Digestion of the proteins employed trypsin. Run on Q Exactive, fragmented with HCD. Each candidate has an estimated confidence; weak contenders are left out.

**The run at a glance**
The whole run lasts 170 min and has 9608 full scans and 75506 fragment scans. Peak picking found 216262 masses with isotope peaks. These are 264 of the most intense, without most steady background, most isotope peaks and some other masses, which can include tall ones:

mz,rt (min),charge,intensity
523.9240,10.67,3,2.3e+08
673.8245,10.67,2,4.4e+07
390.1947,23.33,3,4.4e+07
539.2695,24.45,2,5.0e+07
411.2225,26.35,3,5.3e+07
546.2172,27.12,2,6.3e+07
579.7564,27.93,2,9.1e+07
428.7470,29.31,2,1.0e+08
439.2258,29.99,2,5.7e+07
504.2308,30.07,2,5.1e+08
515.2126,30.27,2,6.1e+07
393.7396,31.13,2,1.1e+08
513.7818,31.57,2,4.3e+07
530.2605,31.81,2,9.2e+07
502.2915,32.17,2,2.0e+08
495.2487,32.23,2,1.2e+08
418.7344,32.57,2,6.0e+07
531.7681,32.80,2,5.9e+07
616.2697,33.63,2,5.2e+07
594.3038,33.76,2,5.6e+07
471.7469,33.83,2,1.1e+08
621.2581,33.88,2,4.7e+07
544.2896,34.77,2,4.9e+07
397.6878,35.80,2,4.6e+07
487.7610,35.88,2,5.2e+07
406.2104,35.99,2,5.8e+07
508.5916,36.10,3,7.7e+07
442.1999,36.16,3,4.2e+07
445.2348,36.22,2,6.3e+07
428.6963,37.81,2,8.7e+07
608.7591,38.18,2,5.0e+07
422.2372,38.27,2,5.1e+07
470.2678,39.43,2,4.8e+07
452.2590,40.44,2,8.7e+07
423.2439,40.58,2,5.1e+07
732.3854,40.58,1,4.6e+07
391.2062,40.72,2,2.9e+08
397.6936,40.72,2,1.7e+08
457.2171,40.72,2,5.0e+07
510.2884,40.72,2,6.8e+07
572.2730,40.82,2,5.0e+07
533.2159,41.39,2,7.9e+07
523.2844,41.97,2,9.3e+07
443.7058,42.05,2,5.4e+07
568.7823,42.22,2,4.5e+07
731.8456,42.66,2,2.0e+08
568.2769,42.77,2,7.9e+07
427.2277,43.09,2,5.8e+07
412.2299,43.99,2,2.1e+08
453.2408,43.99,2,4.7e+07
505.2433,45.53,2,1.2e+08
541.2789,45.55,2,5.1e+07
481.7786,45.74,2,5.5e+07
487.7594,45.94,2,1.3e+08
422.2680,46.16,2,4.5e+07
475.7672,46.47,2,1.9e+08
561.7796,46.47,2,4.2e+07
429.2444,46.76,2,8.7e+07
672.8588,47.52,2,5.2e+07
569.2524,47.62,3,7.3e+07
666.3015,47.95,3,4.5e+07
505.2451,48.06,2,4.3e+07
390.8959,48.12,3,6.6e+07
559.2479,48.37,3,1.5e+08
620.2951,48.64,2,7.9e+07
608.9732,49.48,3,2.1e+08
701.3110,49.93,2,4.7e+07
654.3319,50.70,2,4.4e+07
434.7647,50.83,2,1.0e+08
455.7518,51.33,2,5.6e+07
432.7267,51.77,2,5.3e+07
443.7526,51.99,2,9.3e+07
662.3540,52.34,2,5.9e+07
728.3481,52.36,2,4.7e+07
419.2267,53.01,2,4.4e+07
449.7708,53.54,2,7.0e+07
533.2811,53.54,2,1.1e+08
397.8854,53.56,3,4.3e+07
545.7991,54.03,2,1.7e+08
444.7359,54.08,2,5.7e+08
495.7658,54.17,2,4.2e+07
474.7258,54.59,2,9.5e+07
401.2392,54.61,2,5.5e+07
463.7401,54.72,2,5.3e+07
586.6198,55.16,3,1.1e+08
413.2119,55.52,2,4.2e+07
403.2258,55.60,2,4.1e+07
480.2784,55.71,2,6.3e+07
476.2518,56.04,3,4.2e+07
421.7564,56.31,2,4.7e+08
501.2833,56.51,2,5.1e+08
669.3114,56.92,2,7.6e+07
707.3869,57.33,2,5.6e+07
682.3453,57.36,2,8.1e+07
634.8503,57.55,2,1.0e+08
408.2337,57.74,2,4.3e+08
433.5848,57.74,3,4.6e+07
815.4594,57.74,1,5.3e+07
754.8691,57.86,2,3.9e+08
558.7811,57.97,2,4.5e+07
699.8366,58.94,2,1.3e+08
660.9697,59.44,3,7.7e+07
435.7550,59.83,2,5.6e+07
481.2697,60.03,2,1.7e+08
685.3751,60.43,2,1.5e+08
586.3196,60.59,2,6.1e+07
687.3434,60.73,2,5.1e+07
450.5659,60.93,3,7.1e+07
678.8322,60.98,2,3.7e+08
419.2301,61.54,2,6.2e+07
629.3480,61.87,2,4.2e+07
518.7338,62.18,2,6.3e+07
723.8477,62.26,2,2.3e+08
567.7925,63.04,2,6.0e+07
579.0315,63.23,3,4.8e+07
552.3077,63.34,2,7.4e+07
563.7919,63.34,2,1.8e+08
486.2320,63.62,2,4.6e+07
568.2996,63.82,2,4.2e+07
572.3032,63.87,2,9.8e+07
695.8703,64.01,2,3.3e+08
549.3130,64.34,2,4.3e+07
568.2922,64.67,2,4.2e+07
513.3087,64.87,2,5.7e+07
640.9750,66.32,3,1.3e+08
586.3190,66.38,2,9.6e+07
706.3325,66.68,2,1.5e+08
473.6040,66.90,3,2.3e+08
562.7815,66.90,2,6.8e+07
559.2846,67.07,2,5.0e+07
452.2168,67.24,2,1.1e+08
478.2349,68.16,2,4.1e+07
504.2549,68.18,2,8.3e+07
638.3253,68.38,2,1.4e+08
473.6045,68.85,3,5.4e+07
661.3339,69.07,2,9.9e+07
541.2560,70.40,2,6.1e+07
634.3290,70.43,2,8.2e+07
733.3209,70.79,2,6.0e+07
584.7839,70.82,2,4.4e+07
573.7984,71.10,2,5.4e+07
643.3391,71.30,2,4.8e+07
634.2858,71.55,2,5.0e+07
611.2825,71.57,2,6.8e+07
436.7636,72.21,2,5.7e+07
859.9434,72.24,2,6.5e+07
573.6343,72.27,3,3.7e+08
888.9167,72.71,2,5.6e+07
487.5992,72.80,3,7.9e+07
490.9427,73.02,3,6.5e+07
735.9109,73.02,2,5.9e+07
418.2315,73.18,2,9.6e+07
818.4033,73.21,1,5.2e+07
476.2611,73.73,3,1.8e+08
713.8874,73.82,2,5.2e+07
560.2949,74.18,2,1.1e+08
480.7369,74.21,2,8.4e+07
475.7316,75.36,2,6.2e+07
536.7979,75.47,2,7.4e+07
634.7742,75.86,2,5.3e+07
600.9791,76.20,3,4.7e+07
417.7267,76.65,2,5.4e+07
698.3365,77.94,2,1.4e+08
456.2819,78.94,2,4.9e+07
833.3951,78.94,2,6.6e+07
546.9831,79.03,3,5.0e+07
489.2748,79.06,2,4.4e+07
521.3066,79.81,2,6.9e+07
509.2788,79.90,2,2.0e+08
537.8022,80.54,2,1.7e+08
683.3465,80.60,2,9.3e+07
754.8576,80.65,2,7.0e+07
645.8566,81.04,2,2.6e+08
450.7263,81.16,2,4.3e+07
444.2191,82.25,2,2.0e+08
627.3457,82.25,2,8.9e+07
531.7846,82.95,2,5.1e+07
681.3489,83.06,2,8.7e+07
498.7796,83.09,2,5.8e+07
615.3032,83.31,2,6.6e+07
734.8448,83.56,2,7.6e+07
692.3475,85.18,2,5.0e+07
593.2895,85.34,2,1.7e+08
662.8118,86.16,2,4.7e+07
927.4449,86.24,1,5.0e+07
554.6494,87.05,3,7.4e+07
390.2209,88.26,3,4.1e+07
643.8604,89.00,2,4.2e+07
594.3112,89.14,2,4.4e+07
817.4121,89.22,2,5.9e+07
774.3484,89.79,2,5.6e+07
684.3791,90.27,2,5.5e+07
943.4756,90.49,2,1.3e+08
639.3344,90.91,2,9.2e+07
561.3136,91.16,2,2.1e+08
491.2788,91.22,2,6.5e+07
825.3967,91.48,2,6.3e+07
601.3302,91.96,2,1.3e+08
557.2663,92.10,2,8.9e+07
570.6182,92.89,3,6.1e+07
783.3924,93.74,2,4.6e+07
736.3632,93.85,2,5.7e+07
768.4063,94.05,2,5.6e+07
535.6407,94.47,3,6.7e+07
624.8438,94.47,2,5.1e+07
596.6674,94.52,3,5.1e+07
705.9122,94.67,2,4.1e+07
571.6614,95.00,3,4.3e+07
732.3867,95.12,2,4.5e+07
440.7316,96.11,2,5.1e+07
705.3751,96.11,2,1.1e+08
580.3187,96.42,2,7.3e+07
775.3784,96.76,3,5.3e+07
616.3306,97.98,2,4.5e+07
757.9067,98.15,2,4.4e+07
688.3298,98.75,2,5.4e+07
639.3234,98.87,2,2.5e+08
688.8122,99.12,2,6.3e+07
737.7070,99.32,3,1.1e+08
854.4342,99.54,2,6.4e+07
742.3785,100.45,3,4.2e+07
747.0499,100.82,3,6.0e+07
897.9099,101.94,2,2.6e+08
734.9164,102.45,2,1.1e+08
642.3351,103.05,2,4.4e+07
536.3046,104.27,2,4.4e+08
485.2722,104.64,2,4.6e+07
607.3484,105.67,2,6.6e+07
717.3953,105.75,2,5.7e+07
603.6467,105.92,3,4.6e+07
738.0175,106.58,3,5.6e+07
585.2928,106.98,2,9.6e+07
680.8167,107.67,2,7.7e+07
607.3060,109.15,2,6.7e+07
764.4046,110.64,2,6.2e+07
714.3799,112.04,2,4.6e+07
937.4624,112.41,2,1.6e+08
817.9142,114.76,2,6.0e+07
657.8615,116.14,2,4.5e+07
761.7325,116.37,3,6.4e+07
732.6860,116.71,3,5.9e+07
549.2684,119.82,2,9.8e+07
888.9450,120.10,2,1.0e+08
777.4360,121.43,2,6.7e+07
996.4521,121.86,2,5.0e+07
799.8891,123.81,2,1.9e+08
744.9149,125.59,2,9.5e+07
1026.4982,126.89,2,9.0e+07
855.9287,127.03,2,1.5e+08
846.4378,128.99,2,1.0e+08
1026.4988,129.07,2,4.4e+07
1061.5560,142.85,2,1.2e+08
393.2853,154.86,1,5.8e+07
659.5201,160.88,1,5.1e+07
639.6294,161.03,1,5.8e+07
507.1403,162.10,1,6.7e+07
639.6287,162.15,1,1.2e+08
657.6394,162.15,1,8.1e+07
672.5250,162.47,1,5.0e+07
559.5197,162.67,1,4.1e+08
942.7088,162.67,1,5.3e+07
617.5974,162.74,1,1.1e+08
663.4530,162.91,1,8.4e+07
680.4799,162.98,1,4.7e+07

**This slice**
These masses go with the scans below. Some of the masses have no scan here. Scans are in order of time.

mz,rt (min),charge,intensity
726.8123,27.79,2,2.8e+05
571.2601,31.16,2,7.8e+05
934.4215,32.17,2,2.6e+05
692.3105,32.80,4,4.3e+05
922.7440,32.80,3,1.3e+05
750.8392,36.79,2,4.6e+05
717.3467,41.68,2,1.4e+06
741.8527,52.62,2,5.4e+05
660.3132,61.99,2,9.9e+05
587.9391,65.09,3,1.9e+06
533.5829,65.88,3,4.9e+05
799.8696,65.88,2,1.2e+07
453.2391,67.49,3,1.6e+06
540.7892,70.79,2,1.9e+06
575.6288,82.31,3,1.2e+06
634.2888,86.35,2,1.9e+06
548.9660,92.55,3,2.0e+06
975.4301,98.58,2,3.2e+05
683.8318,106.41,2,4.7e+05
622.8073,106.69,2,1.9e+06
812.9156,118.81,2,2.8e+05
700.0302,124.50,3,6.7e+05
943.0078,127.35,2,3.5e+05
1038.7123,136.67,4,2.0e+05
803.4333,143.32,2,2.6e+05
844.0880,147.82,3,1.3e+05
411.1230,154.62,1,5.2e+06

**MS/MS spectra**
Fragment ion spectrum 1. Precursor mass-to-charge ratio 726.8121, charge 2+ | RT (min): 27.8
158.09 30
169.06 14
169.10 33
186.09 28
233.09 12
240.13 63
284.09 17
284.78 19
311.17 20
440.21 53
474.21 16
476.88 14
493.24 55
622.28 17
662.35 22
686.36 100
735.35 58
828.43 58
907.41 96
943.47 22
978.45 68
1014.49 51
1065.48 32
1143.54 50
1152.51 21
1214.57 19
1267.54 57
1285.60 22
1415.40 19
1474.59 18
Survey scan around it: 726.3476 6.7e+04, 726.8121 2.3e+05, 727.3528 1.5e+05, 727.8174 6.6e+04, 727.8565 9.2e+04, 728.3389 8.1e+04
Best match: NADSSAGDLESGSSR (99%)
Fragment ions: 493.24 y5, 622.28 y6, 735.35 y7, 907.41 y9, 978.45 y10, 1065.48 y11, 1152.51 y12, 1267.54 y13, 186.09 b2, 169.06 b2-NH3, 284.09 b3-NH3, 158.09 a2

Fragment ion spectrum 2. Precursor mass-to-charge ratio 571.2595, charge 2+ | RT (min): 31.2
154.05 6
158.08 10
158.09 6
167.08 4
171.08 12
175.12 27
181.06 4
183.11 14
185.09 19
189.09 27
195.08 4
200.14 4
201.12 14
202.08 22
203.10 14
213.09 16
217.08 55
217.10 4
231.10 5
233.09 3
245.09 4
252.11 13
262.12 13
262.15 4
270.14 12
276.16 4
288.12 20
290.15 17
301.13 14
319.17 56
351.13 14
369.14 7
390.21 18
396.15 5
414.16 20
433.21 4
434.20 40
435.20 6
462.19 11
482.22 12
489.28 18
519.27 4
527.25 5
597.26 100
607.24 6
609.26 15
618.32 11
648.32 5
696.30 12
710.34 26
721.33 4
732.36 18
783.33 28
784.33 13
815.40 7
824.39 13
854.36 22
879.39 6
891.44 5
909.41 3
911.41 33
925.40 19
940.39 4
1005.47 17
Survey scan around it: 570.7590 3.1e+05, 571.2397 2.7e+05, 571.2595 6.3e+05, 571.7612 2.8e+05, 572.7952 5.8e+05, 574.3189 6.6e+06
Best match: FNM[Oxidation]NEVNTR via the M+1 peak (90%)
Fragment ions: 175.12 y1, 276.16 y2, 390.21 y3, 489.28 y4, 618.32 y5, 732.36 y6, 879.39 y7, 262.12 b2, 158.09 y1-NH3, 815.40 y7-CH4SO, 245.09 b2-NH3

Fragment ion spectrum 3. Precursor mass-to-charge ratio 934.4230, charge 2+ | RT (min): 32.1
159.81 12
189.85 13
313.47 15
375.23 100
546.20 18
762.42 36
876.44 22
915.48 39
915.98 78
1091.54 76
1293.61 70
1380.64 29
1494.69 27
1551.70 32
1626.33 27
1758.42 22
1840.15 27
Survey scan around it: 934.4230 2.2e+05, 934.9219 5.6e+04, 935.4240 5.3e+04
Best match: STQGNSSDGTGNGGSSVSLR (90%)
Fragment ions: 375.23 y3, 762.42 y8, 876.44 y9, 1091.54 y12, 1293.61 y14, 1380.64 y15, 1494.69 y16, 1551.70 y17, 915.48 y10-H2O

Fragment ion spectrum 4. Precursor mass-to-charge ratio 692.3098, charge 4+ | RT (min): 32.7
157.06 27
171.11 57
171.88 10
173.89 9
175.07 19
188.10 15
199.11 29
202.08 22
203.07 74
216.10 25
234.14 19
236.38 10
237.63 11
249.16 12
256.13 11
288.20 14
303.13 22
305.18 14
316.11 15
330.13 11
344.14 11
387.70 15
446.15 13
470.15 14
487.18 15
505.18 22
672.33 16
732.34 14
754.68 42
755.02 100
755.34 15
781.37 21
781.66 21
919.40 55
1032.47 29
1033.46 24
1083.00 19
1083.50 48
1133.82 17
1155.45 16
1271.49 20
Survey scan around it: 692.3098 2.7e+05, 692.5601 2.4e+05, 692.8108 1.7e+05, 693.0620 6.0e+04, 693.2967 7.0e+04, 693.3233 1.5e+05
Best match: SDSNTPTGGSSVDVGKDDKPADDSEASK (90%)
Fragment ions: 234.14 y2, 305.18 y3, 919.40 y9, 781.37 y15++, 1032.47 y21++, 1083.00 y22++, 754.68 y23+++, 203.07 b2, 505.18 b5, 487.18 b5-H2O, 175.07 a2, 202.08 internal-GGS, 216.10 internal-TGG, 256.13 internal-PTG, 303.13 internal-SNT, 755.02 y23+++ isotope

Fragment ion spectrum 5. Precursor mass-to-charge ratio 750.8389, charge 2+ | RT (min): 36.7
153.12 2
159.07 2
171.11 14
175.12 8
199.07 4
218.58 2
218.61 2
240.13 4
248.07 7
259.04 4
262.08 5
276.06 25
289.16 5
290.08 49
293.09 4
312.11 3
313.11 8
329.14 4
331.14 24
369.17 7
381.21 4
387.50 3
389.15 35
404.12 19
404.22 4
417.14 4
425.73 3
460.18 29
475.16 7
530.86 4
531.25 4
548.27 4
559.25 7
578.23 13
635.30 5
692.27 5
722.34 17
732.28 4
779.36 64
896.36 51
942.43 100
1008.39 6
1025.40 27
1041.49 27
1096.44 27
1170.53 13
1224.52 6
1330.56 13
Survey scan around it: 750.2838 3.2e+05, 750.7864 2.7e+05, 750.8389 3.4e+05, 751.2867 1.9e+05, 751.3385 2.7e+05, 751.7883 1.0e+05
Best match: AVC[Carbamidomethyl]EVYGSSTGNTR (99%)
Fragment ions: 175.12 y1, 548.27 y5, 722.34 y7, 779.36 y8, 942.43 y9, 1041.49 y10, 1170.53 y11, 1330.56 y12, 171.11 b2, 331.14 b3, 460.18 b4, 559.25 b5, 531.25 y5-NH3, 159.07 internal-TG, 262.08 internal-C[Carbamidomethyl]E-CO, 290.08 internal-C[Carbamidomethyl]E, 389.15 internal-VC[Carbamidomethyl]E

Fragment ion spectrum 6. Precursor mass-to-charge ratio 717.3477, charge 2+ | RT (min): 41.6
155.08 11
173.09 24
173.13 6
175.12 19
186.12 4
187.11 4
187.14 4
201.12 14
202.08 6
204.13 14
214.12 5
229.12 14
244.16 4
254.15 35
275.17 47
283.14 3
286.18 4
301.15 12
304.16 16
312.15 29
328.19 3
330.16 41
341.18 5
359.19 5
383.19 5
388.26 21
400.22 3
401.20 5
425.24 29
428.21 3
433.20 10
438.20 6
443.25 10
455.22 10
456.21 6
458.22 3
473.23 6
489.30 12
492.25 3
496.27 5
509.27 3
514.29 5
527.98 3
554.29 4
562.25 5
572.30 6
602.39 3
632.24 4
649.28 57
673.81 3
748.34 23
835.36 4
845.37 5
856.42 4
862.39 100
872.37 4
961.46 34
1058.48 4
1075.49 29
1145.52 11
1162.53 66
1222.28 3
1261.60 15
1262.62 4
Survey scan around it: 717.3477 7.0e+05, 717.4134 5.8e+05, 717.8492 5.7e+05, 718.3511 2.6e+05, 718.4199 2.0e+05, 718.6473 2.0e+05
Best match: ATVSNVNVSEEER (99%)
Fragment ions: 175.12 y1, 304.16 y2, 433.20 y3, 562.25 y4, 649.28 y5, 748.34 y6, 862.39 y7, 961.46 y8, 1162.53 y10, 1261.60 y11, 173.09 b2, 359.19 b4, 473.23 b5, 572.30 b6, 632.24 y5-NH3, 1058.48 y9-NH3, 155.08 b2-H2O, 254.15 b3-H2O, 341.18 b4-H2O, 455.22 b5-H2O, 456.21 b5-NH3, 554.29 b6-H2O, 244.16 a3, 173.13 internal-TV-CO, 186.12 internal-NV-CO, 187.11 internal-VS, 201.12 internal-TV, 202.08 internal-SN, 214.12 internal-NV, 283.14 internal-VSN-H2O, 301.15 internal-VSN, 400.22 internal-VSNV

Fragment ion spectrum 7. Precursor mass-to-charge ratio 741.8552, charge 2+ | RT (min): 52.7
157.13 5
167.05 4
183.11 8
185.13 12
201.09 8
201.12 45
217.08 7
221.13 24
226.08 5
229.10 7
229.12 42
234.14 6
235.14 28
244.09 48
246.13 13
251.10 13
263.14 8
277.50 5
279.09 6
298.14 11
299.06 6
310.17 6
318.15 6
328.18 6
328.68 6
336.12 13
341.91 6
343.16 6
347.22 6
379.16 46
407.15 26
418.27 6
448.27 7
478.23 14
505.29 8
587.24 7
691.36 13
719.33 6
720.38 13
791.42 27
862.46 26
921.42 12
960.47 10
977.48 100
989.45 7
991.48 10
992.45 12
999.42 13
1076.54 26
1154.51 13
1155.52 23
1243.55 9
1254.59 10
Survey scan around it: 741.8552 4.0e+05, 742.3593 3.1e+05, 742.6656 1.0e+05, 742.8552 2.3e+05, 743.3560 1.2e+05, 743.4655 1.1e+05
Best match: AGDYVDAANTSGTIK (99%)
Fragment ions: 418.27 y4, 505.29 y5, 720.38 y7, 791.42 y8, 862.46 y9, 977.48 y10, 1076.54 y11, 244.09 b3, 407.15 b4, 226.08 b3-H2O, 379.16 a4, 336.12 internal-GDY

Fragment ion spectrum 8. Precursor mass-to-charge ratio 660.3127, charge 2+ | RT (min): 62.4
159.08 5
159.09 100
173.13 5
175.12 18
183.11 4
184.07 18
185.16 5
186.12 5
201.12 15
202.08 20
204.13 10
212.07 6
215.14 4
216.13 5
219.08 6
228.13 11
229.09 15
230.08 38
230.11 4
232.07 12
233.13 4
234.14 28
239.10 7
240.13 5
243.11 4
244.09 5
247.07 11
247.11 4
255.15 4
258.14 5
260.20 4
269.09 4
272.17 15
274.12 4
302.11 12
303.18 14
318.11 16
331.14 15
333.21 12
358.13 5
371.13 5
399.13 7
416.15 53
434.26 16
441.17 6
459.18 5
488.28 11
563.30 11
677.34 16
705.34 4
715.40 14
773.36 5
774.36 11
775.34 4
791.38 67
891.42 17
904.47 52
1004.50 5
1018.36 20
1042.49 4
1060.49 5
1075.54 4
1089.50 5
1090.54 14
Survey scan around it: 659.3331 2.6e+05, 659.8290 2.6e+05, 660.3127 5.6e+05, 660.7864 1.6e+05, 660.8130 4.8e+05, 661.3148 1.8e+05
Best match: NDWINNETVSK (99%)
Fragment ions: 234.14 y2, 333.21 y3, 434.26 y4, 563.30 y5, 677.34 y6, 791.38 y7, 904.47 y8, 1090.54 y9, 230.08 b2, 416.15 b3, 216.13 y2-H2O, 774.36 y7-NH3, 212.07 b2-H2O, 399.13 b3-NH3, 202.08 a2, 173.13 internal-TV-CO, 183.11 internal-TV-H2O, 201.12 internal-TV, 228.13 internal-IN, 229.09 internal-NN, 244.09 internal-NE, 274.12 internal-DW-CO, 302.11 internal-DW, 358.13 internal-NNE, 459.18 internal-NNET, 159.09 imm W

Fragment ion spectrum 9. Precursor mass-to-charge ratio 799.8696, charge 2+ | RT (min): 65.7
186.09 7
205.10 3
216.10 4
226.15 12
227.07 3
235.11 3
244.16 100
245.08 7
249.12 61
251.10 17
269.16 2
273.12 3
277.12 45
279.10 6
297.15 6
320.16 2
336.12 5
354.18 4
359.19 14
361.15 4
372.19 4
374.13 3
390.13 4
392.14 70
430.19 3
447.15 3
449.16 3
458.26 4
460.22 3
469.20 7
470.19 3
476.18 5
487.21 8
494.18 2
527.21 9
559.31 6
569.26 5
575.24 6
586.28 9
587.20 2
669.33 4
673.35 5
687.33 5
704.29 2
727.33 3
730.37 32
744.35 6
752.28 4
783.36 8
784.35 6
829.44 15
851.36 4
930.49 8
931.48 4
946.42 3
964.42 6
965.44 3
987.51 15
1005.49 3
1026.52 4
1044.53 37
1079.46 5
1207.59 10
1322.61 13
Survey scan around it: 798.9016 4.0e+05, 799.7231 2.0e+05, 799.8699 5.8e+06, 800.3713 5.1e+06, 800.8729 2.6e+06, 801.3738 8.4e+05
Best match: FEDYGGTVGNTVDPK (99%)
Fragment ions: 244.16 y2, 359.19 y3, 458.26 y4, 559.31 y5, 673.35 y6, 730.37 y7, 829.44 y8, 930.49 y9, 987.51 y10, 1044.53 y11, 1207.59 y12, 1322.61 y13, 277.12 b2, 392.14 b3, 226.15 y2-H2O, 1026.52 y11-H2O, 374.13 b3-H2O, 752.28 b7-H2O, 851.36 b8-H2O, 249.12 a2, 216.10 internal-NT, 227.07 internal-ED-H2O, 245.08 internal-ED, 251.10 internal-DY-CO, 273.12 internal-GNT, 279.10 internal-DY, 336.12 internal-DYG, 372.19 internal-TVGN, 430.19 internal-NTVD

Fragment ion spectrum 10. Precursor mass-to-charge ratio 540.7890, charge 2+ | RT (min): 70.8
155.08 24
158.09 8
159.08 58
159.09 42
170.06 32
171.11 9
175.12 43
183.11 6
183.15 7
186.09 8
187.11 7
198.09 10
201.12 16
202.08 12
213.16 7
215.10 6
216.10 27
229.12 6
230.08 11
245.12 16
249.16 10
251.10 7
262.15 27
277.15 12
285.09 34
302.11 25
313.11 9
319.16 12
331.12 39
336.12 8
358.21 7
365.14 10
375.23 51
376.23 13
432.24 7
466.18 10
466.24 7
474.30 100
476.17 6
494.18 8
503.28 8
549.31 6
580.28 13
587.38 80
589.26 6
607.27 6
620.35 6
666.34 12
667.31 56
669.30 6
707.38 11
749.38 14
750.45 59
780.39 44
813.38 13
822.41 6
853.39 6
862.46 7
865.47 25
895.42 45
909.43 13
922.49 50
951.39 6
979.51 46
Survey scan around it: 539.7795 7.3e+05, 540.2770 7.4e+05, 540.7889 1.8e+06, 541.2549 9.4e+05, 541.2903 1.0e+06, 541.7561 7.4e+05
Best match: TGGDYLVISR (99%)
Fragment ions: 175.12 y1, 262.15 y2, 375.23 y3, 474.30 y4, 587.38 y5, 750.45 y6, 865.47 y7, 922.49 y8, 979.51 y9, 159.08 b2, 216.10 b3, 331.12 b4, 494.18 b5, 607.27 b6, 158.09 y1-NH3, 245.12 y2-NH3, 358.21 y3-NH3, 198.09 b3-H2O, 313.11 b4-H2O, 476.17 b5-H2O, 589.26 b6-H2O, 183.11 internal-IS-H2O, 201.12 internal-IS, 213.16 internal-LV, 230.08 internal-GGD, 249.16 internal-YL-CO, 277.15 internal-YL, 336.12 internal-GDY

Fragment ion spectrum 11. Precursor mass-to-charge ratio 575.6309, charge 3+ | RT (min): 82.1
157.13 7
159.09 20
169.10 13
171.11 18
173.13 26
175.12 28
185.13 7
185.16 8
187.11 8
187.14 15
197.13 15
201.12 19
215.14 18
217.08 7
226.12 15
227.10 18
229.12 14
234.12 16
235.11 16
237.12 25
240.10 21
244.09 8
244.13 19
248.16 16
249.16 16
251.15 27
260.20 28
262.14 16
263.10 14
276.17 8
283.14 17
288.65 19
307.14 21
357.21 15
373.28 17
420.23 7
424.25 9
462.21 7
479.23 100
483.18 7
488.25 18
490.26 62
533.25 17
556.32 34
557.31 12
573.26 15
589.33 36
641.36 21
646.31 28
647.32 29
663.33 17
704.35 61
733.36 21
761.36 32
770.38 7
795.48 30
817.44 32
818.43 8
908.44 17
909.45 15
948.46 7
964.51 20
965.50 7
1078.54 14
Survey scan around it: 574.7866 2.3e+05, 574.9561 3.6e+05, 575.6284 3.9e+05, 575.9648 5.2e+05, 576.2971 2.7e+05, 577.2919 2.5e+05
Best match: LHGGNPANFLDVGGGATK (99%)
Fragment ions: 248.16 y2, 490.26 y6, 589.33 y7, 704.35 y8, 817.44 y9, 964.51 y10, 1078.54 y11, 251.15 b2, 479.23 b5, 288.65 b6++, 647.32 b7, 761.36 b8, 908.44 b9, 237.12 y6-NH3++, 462.21 b5-NH3, 283.14 internal-NPA

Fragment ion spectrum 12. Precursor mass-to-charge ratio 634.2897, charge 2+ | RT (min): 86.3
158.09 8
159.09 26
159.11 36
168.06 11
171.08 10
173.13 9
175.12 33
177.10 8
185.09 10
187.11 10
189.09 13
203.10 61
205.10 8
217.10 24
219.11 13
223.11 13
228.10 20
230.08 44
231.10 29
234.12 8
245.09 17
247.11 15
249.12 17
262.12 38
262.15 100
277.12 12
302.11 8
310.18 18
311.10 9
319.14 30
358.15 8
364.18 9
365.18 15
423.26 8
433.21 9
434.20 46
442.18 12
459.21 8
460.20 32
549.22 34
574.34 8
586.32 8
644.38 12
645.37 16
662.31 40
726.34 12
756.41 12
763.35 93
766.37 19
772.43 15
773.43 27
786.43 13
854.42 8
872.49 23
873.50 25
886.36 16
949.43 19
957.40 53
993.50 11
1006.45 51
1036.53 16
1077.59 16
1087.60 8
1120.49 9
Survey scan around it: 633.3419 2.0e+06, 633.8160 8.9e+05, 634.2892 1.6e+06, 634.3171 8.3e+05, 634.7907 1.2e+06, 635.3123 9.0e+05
Best match: FNGWTLDGDSR (99%)
Fragment ions: 175.12 y1, 262.15 y2, 434.20 y4, 549.22 y5, 662.31 y6, 763.35 y7, 949.43 y8, 1006.45 y9, 1120.49 y10, 262.12 b2, 319.14 b3, 158.09 y1-NH3, 245.09 b2-NH3, 302.11 b3-NH3, 234.12 a2, 358.15 internal-NGW, 159.09 imm W

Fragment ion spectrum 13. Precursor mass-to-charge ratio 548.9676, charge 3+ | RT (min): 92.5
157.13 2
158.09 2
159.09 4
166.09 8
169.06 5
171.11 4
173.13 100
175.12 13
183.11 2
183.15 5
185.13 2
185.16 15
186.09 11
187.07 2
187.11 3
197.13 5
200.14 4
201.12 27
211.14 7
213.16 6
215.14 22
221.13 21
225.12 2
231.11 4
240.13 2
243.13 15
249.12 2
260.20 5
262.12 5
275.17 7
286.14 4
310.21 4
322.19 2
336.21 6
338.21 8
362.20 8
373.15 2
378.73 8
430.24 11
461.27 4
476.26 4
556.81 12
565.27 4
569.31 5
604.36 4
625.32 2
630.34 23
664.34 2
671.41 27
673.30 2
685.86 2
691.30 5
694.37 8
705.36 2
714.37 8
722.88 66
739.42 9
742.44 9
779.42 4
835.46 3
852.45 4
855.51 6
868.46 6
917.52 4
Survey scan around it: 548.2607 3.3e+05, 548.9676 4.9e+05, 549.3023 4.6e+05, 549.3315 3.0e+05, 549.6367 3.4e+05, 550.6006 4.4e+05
Best match: SLGQFNLEGIRPASR (99%)
Fragment ions: 175.12 y1, 430.24 y4, 378.73 y7++, 556.81 y10++, 630.34 y11++, 694.37 y12++, 722.88 y13++, 779.42 y14++, 201.12 b2, 158.09 y1-NH3, 569.31 y5-NH3, 739.42 y7-NH3, 868.46 y8-NH3, 685.86 y12-NH3++, 714.37 y13-NH3++, 183.11 b2-H2O, 240.13 b3-H2O, 173.13 a2, 169.06 internal-EG-H2O, 171.11 internal-LG, 186.09 internal-GQ, 187.07 internal-EG, 215.14 internal-LE-CO, 225.12 internal-LE-H2O, 243.13 internal-LE, 262.12 internal-FN

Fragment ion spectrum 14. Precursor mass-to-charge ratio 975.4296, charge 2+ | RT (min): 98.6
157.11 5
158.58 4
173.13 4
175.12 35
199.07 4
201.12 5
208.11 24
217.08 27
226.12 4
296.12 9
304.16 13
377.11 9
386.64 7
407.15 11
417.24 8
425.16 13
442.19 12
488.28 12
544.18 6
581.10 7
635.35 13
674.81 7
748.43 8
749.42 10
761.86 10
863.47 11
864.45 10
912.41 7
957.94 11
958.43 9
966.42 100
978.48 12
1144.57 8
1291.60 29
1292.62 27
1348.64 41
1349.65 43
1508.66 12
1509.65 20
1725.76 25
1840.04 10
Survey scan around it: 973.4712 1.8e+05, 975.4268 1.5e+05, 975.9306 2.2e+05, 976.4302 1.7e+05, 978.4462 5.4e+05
Best match: QPSEC[Carbamidomethyl]GPSEDDIFAIER (99%)
Fragment ions: 175.12 y1, 304.16 y2, 417.24 y3, 488.28 y4, 635.35 y5, 748.43 y6, 863.47 y7, 978.48 y8, 1291.60 y11, 1348.64 y12, 674.81 y12++, 1508.66 y13, 226.12 b2, 442.19 b4, 157.11 y1-H2O, 208.11 b2-H2O, 296.12 b3-NH3, 425.16 b4-NH3, 966.42 parent-H2O++, 217.08 internal-SE, 377.11 internal-SEC[Carbamidomethyl], 544.18 internal-PSEDD, 1349.65 y12 isotope, 1509.65 y13 isotope

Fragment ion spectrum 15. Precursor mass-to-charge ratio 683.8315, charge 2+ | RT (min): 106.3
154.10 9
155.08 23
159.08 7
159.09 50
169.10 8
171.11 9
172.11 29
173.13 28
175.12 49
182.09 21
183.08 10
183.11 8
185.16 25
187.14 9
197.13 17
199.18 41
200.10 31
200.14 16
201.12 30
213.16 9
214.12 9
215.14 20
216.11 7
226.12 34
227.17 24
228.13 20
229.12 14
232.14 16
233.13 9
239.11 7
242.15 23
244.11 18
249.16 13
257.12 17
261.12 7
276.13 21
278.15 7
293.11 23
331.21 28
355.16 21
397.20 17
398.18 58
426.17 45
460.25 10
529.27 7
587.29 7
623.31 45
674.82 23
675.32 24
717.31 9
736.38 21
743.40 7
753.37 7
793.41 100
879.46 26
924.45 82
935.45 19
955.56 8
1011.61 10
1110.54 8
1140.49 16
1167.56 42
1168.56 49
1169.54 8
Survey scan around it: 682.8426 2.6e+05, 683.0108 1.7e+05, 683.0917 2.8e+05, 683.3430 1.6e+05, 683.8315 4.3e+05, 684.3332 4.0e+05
Best match: QAGWMGIYEVGR (99%)
Fragment ions: 175.12 y1, 232.14 y2, 331.21 y3, 460.25 y4, 623.31 y5, 793.41 y7, 924.45 y8, 1110.54 y9, 1167.56 y10, 200.10 b2, 257.12 b3, 182.09 b2-H2O, 183.08 b2-NH3, 239.11 b3-H2O, 426.17 b4-NH3, 172.11 a2, 674.82 parent-H2O++, 675.32 parent-NH3++, 171.11 internal-GI, 201.12 internal-EV-CO, 216.11 internal-GW-CO, 229.12 internal-EV, 244.11 internal-GW, 293.11 internal-YE, 159.09 imm W, 1168.56 y10 isotope

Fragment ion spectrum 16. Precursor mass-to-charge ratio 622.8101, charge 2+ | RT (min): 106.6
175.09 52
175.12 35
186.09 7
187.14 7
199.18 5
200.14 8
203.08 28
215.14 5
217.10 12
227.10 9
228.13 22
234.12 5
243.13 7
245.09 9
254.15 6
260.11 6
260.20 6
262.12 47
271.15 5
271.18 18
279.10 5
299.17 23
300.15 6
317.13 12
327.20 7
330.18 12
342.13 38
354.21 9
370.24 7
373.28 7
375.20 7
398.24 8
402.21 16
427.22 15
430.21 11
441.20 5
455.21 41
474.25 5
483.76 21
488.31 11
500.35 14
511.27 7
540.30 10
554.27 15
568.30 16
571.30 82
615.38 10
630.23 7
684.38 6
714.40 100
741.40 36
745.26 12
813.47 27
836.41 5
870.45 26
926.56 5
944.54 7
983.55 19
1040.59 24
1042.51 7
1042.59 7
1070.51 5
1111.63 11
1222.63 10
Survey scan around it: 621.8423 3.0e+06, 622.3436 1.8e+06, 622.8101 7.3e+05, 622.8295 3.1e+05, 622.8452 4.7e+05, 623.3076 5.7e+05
Best match: none found

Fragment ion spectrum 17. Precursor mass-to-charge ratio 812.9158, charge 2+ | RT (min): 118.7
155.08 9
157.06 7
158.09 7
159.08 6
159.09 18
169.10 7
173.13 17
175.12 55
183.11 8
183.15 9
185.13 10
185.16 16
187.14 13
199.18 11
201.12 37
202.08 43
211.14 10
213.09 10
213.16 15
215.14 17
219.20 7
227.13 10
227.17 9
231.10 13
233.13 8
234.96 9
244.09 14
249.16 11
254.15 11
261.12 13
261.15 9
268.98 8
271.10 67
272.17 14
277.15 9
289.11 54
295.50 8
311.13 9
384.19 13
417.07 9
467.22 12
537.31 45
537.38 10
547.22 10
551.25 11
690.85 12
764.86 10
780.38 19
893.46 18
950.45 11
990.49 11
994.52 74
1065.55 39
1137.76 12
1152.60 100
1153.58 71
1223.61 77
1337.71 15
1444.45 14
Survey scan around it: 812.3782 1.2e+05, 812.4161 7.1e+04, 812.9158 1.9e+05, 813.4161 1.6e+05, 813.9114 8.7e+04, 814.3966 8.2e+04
Best match: SNSLASATIEALYER (99%)
Fragment ions: 175.12 y1, 467.22 y3, 780.38 y6, 893.46 y7, 994.52 y8, 1065.55 y9, 1223.61 y11, 202.08 b2, 289.11 b3, 158.09 y1-NH3, 271.10 b3-H2O, 384.19 b4-H2O, 159.08 internal-AS, 173.13 internal-SL-CO, 183.11 internal-SL-H2O, 185.13 internal-LA, 187.14 internal-TI-CO, 201.12 internal-SL, 215.14 internal-TI, 249.16 internal-LY-CO, 277.15 internal-LY

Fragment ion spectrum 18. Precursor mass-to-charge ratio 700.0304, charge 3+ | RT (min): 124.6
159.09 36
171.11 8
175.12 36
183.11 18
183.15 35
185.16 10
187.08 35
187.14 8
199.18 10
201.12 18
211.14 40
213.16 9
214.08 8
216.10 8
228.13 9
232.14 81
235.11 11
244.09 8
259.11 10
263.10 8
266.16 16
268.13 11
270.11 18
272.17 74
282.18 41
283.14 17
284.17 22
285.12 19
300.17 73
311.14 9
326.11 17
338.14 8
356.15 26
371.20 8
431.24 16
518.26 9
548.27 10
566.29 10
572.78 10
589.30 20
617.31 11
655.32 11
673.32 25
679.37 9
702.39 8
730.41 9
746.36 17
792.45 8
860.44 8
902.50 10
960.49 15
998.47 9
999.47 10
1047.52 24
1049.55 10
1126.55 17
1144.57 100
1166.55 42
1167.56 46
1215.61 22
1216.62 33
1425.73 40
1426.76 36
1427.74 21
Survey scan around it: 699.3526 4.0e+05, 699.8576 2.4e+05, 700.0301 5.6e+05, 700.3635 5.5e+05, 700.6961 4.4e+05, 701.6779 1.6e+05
Best match: LWASGSAPLAPSTIEWFHK (99%)
Fragment ions: 284.17 y2, 431.24 y3, 617.31 y4, 746.36 y5, 960.49 y7, 1047.52 y8, 1144.57 y9, 572.78 y9++, 1215.61 y10, 1425.73 y12, 300.17 b2, 673.32 b7, 266.16 y2-H2O, 1126.55 y9-H2O, 272.17 a2, 216.10 internal-ASG, 282.18 internal-APL, 159.09 imm W

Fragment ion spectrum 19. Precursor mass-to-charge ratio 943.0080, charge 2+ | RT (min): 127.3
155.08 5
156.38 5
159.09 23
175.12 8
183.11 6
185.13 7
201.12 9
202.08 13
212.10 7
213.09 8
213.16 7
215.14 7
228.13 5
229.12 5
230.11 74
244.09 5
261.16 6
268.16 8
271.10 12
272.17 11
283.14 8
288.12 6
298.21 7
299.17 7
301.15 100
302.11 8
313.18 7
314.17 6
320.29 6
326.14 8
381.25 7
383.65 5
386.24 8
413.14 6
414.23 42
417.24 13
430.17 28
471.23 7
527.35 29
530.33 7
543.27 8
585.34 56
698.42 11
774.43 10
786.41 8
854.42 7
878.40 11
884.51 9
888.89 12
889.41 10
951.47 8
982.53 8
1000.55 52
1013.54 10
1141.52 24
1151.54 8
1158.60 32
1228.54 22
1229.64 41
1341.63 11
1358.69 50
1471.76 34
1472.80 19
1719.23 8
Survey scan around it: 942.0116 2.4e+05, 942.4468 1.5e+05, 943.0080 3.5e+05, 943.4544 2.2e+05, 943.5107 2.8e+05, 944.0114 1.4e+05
Best match: TQALIEASAPLMEIAQAK (99%)
Fragment ions: 417.24 y4, 530.33 y5, 1000.55 y9, 1158.60 y11, 1229.64 y12, 1358.69 y13, 1471.76 y14, 230.11 b2, 301.15 b3, 414.23 b4, 982.53 b10, 201.12 y2-NH3, 212.10 b2-H2O, 213.09 b2-NH3, 283.14 b3-H2O, 386.24 a4, 185.13 internal-AL, 288.12 internal-EAS, 298.21 internal-ALI, 313.18 internal-QAL, 314.17 internal-IEA, 471.23 internal-PLME

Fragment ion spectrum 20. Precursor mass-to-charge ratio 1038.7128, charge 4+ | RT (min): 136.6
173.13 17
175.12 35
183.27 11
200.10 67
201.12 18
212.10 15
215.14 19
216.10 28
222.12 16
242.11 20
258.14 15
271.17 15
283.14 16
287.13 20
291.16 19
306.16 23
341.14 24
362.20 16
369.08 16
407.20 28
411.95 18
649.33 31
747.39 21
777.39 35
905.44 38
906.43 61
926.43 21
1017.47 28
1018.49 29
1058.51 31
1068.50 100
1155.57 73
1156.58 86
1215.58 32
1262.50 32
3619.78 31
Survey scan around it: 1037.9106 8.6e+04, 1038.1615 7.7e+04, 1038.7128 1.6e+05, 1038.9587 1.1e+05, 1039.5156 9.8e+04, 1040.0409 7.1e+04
Best match: GAASPSFNELFM[Oxidation]SADNANHPFADDPTSQFYQQELTMR via the M+1 peak (75%); alternatively another sequence or form (25%)
Fragment ions: 175.12 y1, 306.16 y2, 407.20 y3, 649.33 y5, 777.39 y6, 905.44 y7, 1068.50 y8, 1215.58 y9, 200.10 b3, 287.13 b4

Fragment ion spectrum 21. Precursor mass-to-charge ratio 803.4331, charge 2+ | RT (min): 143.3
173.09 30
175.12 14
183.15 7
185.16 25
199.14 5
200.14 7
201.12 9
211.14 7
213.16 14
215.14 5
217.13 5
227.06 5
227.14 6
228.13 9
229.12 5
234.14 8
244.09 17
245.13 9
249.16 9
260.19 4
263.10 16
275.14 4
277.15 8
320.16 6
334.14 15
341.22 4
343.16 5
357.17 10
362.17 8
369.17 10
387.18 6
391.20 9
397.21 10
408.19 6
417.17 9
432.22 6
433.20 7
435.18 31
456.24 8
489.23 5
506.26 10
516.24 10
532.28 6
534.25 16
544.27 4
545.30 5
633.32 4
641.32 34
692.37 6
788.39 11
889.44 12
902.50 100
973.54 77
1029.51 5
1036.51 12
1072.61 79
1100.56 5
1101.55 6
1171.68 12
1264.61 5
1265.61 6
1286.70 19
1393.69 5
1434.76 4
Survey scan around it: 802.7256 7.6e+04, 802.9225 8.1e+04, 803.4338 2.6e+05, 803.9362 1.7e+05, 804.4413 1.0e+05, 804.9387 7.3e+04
Best match: TAFDVVAPLFLGAER (99%)
Fragment ions: 175.12 y1, 432.22 y4, 545.30 y5, 692.37 y6, 902.50 y8, 973.54 y9, 1072.61 y10, 1171.68 y11, 1286.70 y12, 173.09 b2, 320.16 b3, 435.18 b4, 534.25 b5, 633.32 b6, 417.17 b4-H2O, 516.24 b5-H2O, 506.26 a5, 183.15 internal-PL-CO, 199.14 internal-VV, 211.14 internal-PL, 263.10 internal-FD, 334.14 internal-AFD, 362.17 internal-FDV, 433.20 internal-AFDV

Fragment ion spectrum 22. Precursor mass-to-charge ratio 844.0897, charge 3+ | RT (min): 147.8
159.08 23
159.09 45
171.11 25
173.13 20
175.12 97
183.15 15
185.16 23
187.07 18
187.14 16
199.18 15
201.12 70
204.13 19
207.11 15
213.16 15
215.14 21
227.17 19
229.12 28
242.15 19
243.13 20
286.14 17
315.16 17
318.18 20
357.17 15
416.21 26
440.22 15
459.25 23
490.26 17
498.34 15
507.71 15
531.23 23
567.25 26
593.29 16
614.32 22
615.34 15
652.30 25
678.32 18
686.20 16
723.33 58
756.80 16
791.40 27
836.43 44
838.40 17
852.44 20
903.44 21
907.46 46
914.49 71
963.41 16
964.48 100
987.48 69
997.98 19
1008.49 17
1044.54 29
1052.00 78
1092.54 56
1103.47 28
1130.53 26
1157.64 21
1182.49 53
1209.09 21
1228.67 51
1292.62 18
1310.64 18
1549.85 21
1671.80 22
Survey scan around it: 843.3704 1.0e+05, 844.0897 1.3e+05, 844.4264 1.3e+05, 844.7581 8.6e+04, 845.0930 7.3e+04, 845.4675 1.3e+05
Best match: IGTGVEGLSAIEAAFQGALAYAQDR with a sodium ion in place of a proton (+21.982 Da) (unlocalised) (90%)
Fragment ions: 175.12 y1, 652.30 y5, 723.33 y6, 836.43 y7, 907.46 y8, 964.48 y9, 1092.54 y10, 1310.64 y12, 987.48 y19++, 1052.00 y20++, 1209.09 y24++, 171.11 b2, 614.32 b7, 1292.62 y12-H2O, 838.40 parent-NH3+++, 242.15 internal-GAL, 286.14 internal-GVE, 315.16 internal-GTGV

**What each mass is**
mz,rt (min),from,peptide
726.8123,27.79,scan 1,NADSSAGDLESGSSR
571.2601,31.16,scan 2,FNM[Oxidation]NEVNTR via the M+1 peak
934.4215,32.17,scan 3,STQGNSSDGTGNGGSSVSLR
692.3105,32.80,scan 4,SDSNTPTGGSSVDVGKDDKPADDSEASK
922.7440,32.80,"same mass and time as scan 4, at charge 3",SDSNTPTGGSSVDVGKDDKPADDSEASK
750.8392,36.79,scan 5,AVC[Carbamidomethyl]EVYGSSTGNTR
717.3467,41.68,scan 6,ATVSNVNVSEEER
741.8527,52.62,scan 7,AGDYVDAANTSGTIK
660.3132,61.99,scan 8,NDWINNETVSK
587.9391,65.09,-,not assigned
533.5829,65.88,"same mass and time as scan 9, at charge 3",FEDYGGTVGNTVDPK
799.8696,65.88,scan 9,FEDYGGTVGNTVDPK
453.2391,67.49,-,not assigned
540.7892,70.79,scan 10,TGGDYLVISR
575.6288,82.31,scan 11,LHGGNPANFLDVGGGATK
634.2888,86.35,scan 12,FNGWTLDGDSR
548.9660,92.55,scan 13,SLGQFNLEGIRPASR
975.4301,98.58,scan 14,QPSEC[Carbamidomethyl]GPSEDDIFAIER
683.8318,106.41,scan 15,QAGWMGIYEVGR
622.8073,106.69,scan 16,not assigned
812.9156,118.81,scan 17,SNSLASATIEALYER
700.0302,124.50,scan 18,LWASGSAPLAPSTIEWFHK
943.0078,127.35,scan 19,TQALIEASAPLMEIAQAK
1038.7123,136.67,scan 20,GAASPSFNELFM[Oxidation]SADNANHPFADDPTSQFYQQELTMR via the M+1 peak (uncertain)
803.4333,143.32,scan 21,TAFDVVAPLFLGAER
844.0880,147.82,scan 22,IGTGVEGLSAIEAAFQGALAYAQDR + a sodium ion in place of a proton (+21.982 Da) (site open)
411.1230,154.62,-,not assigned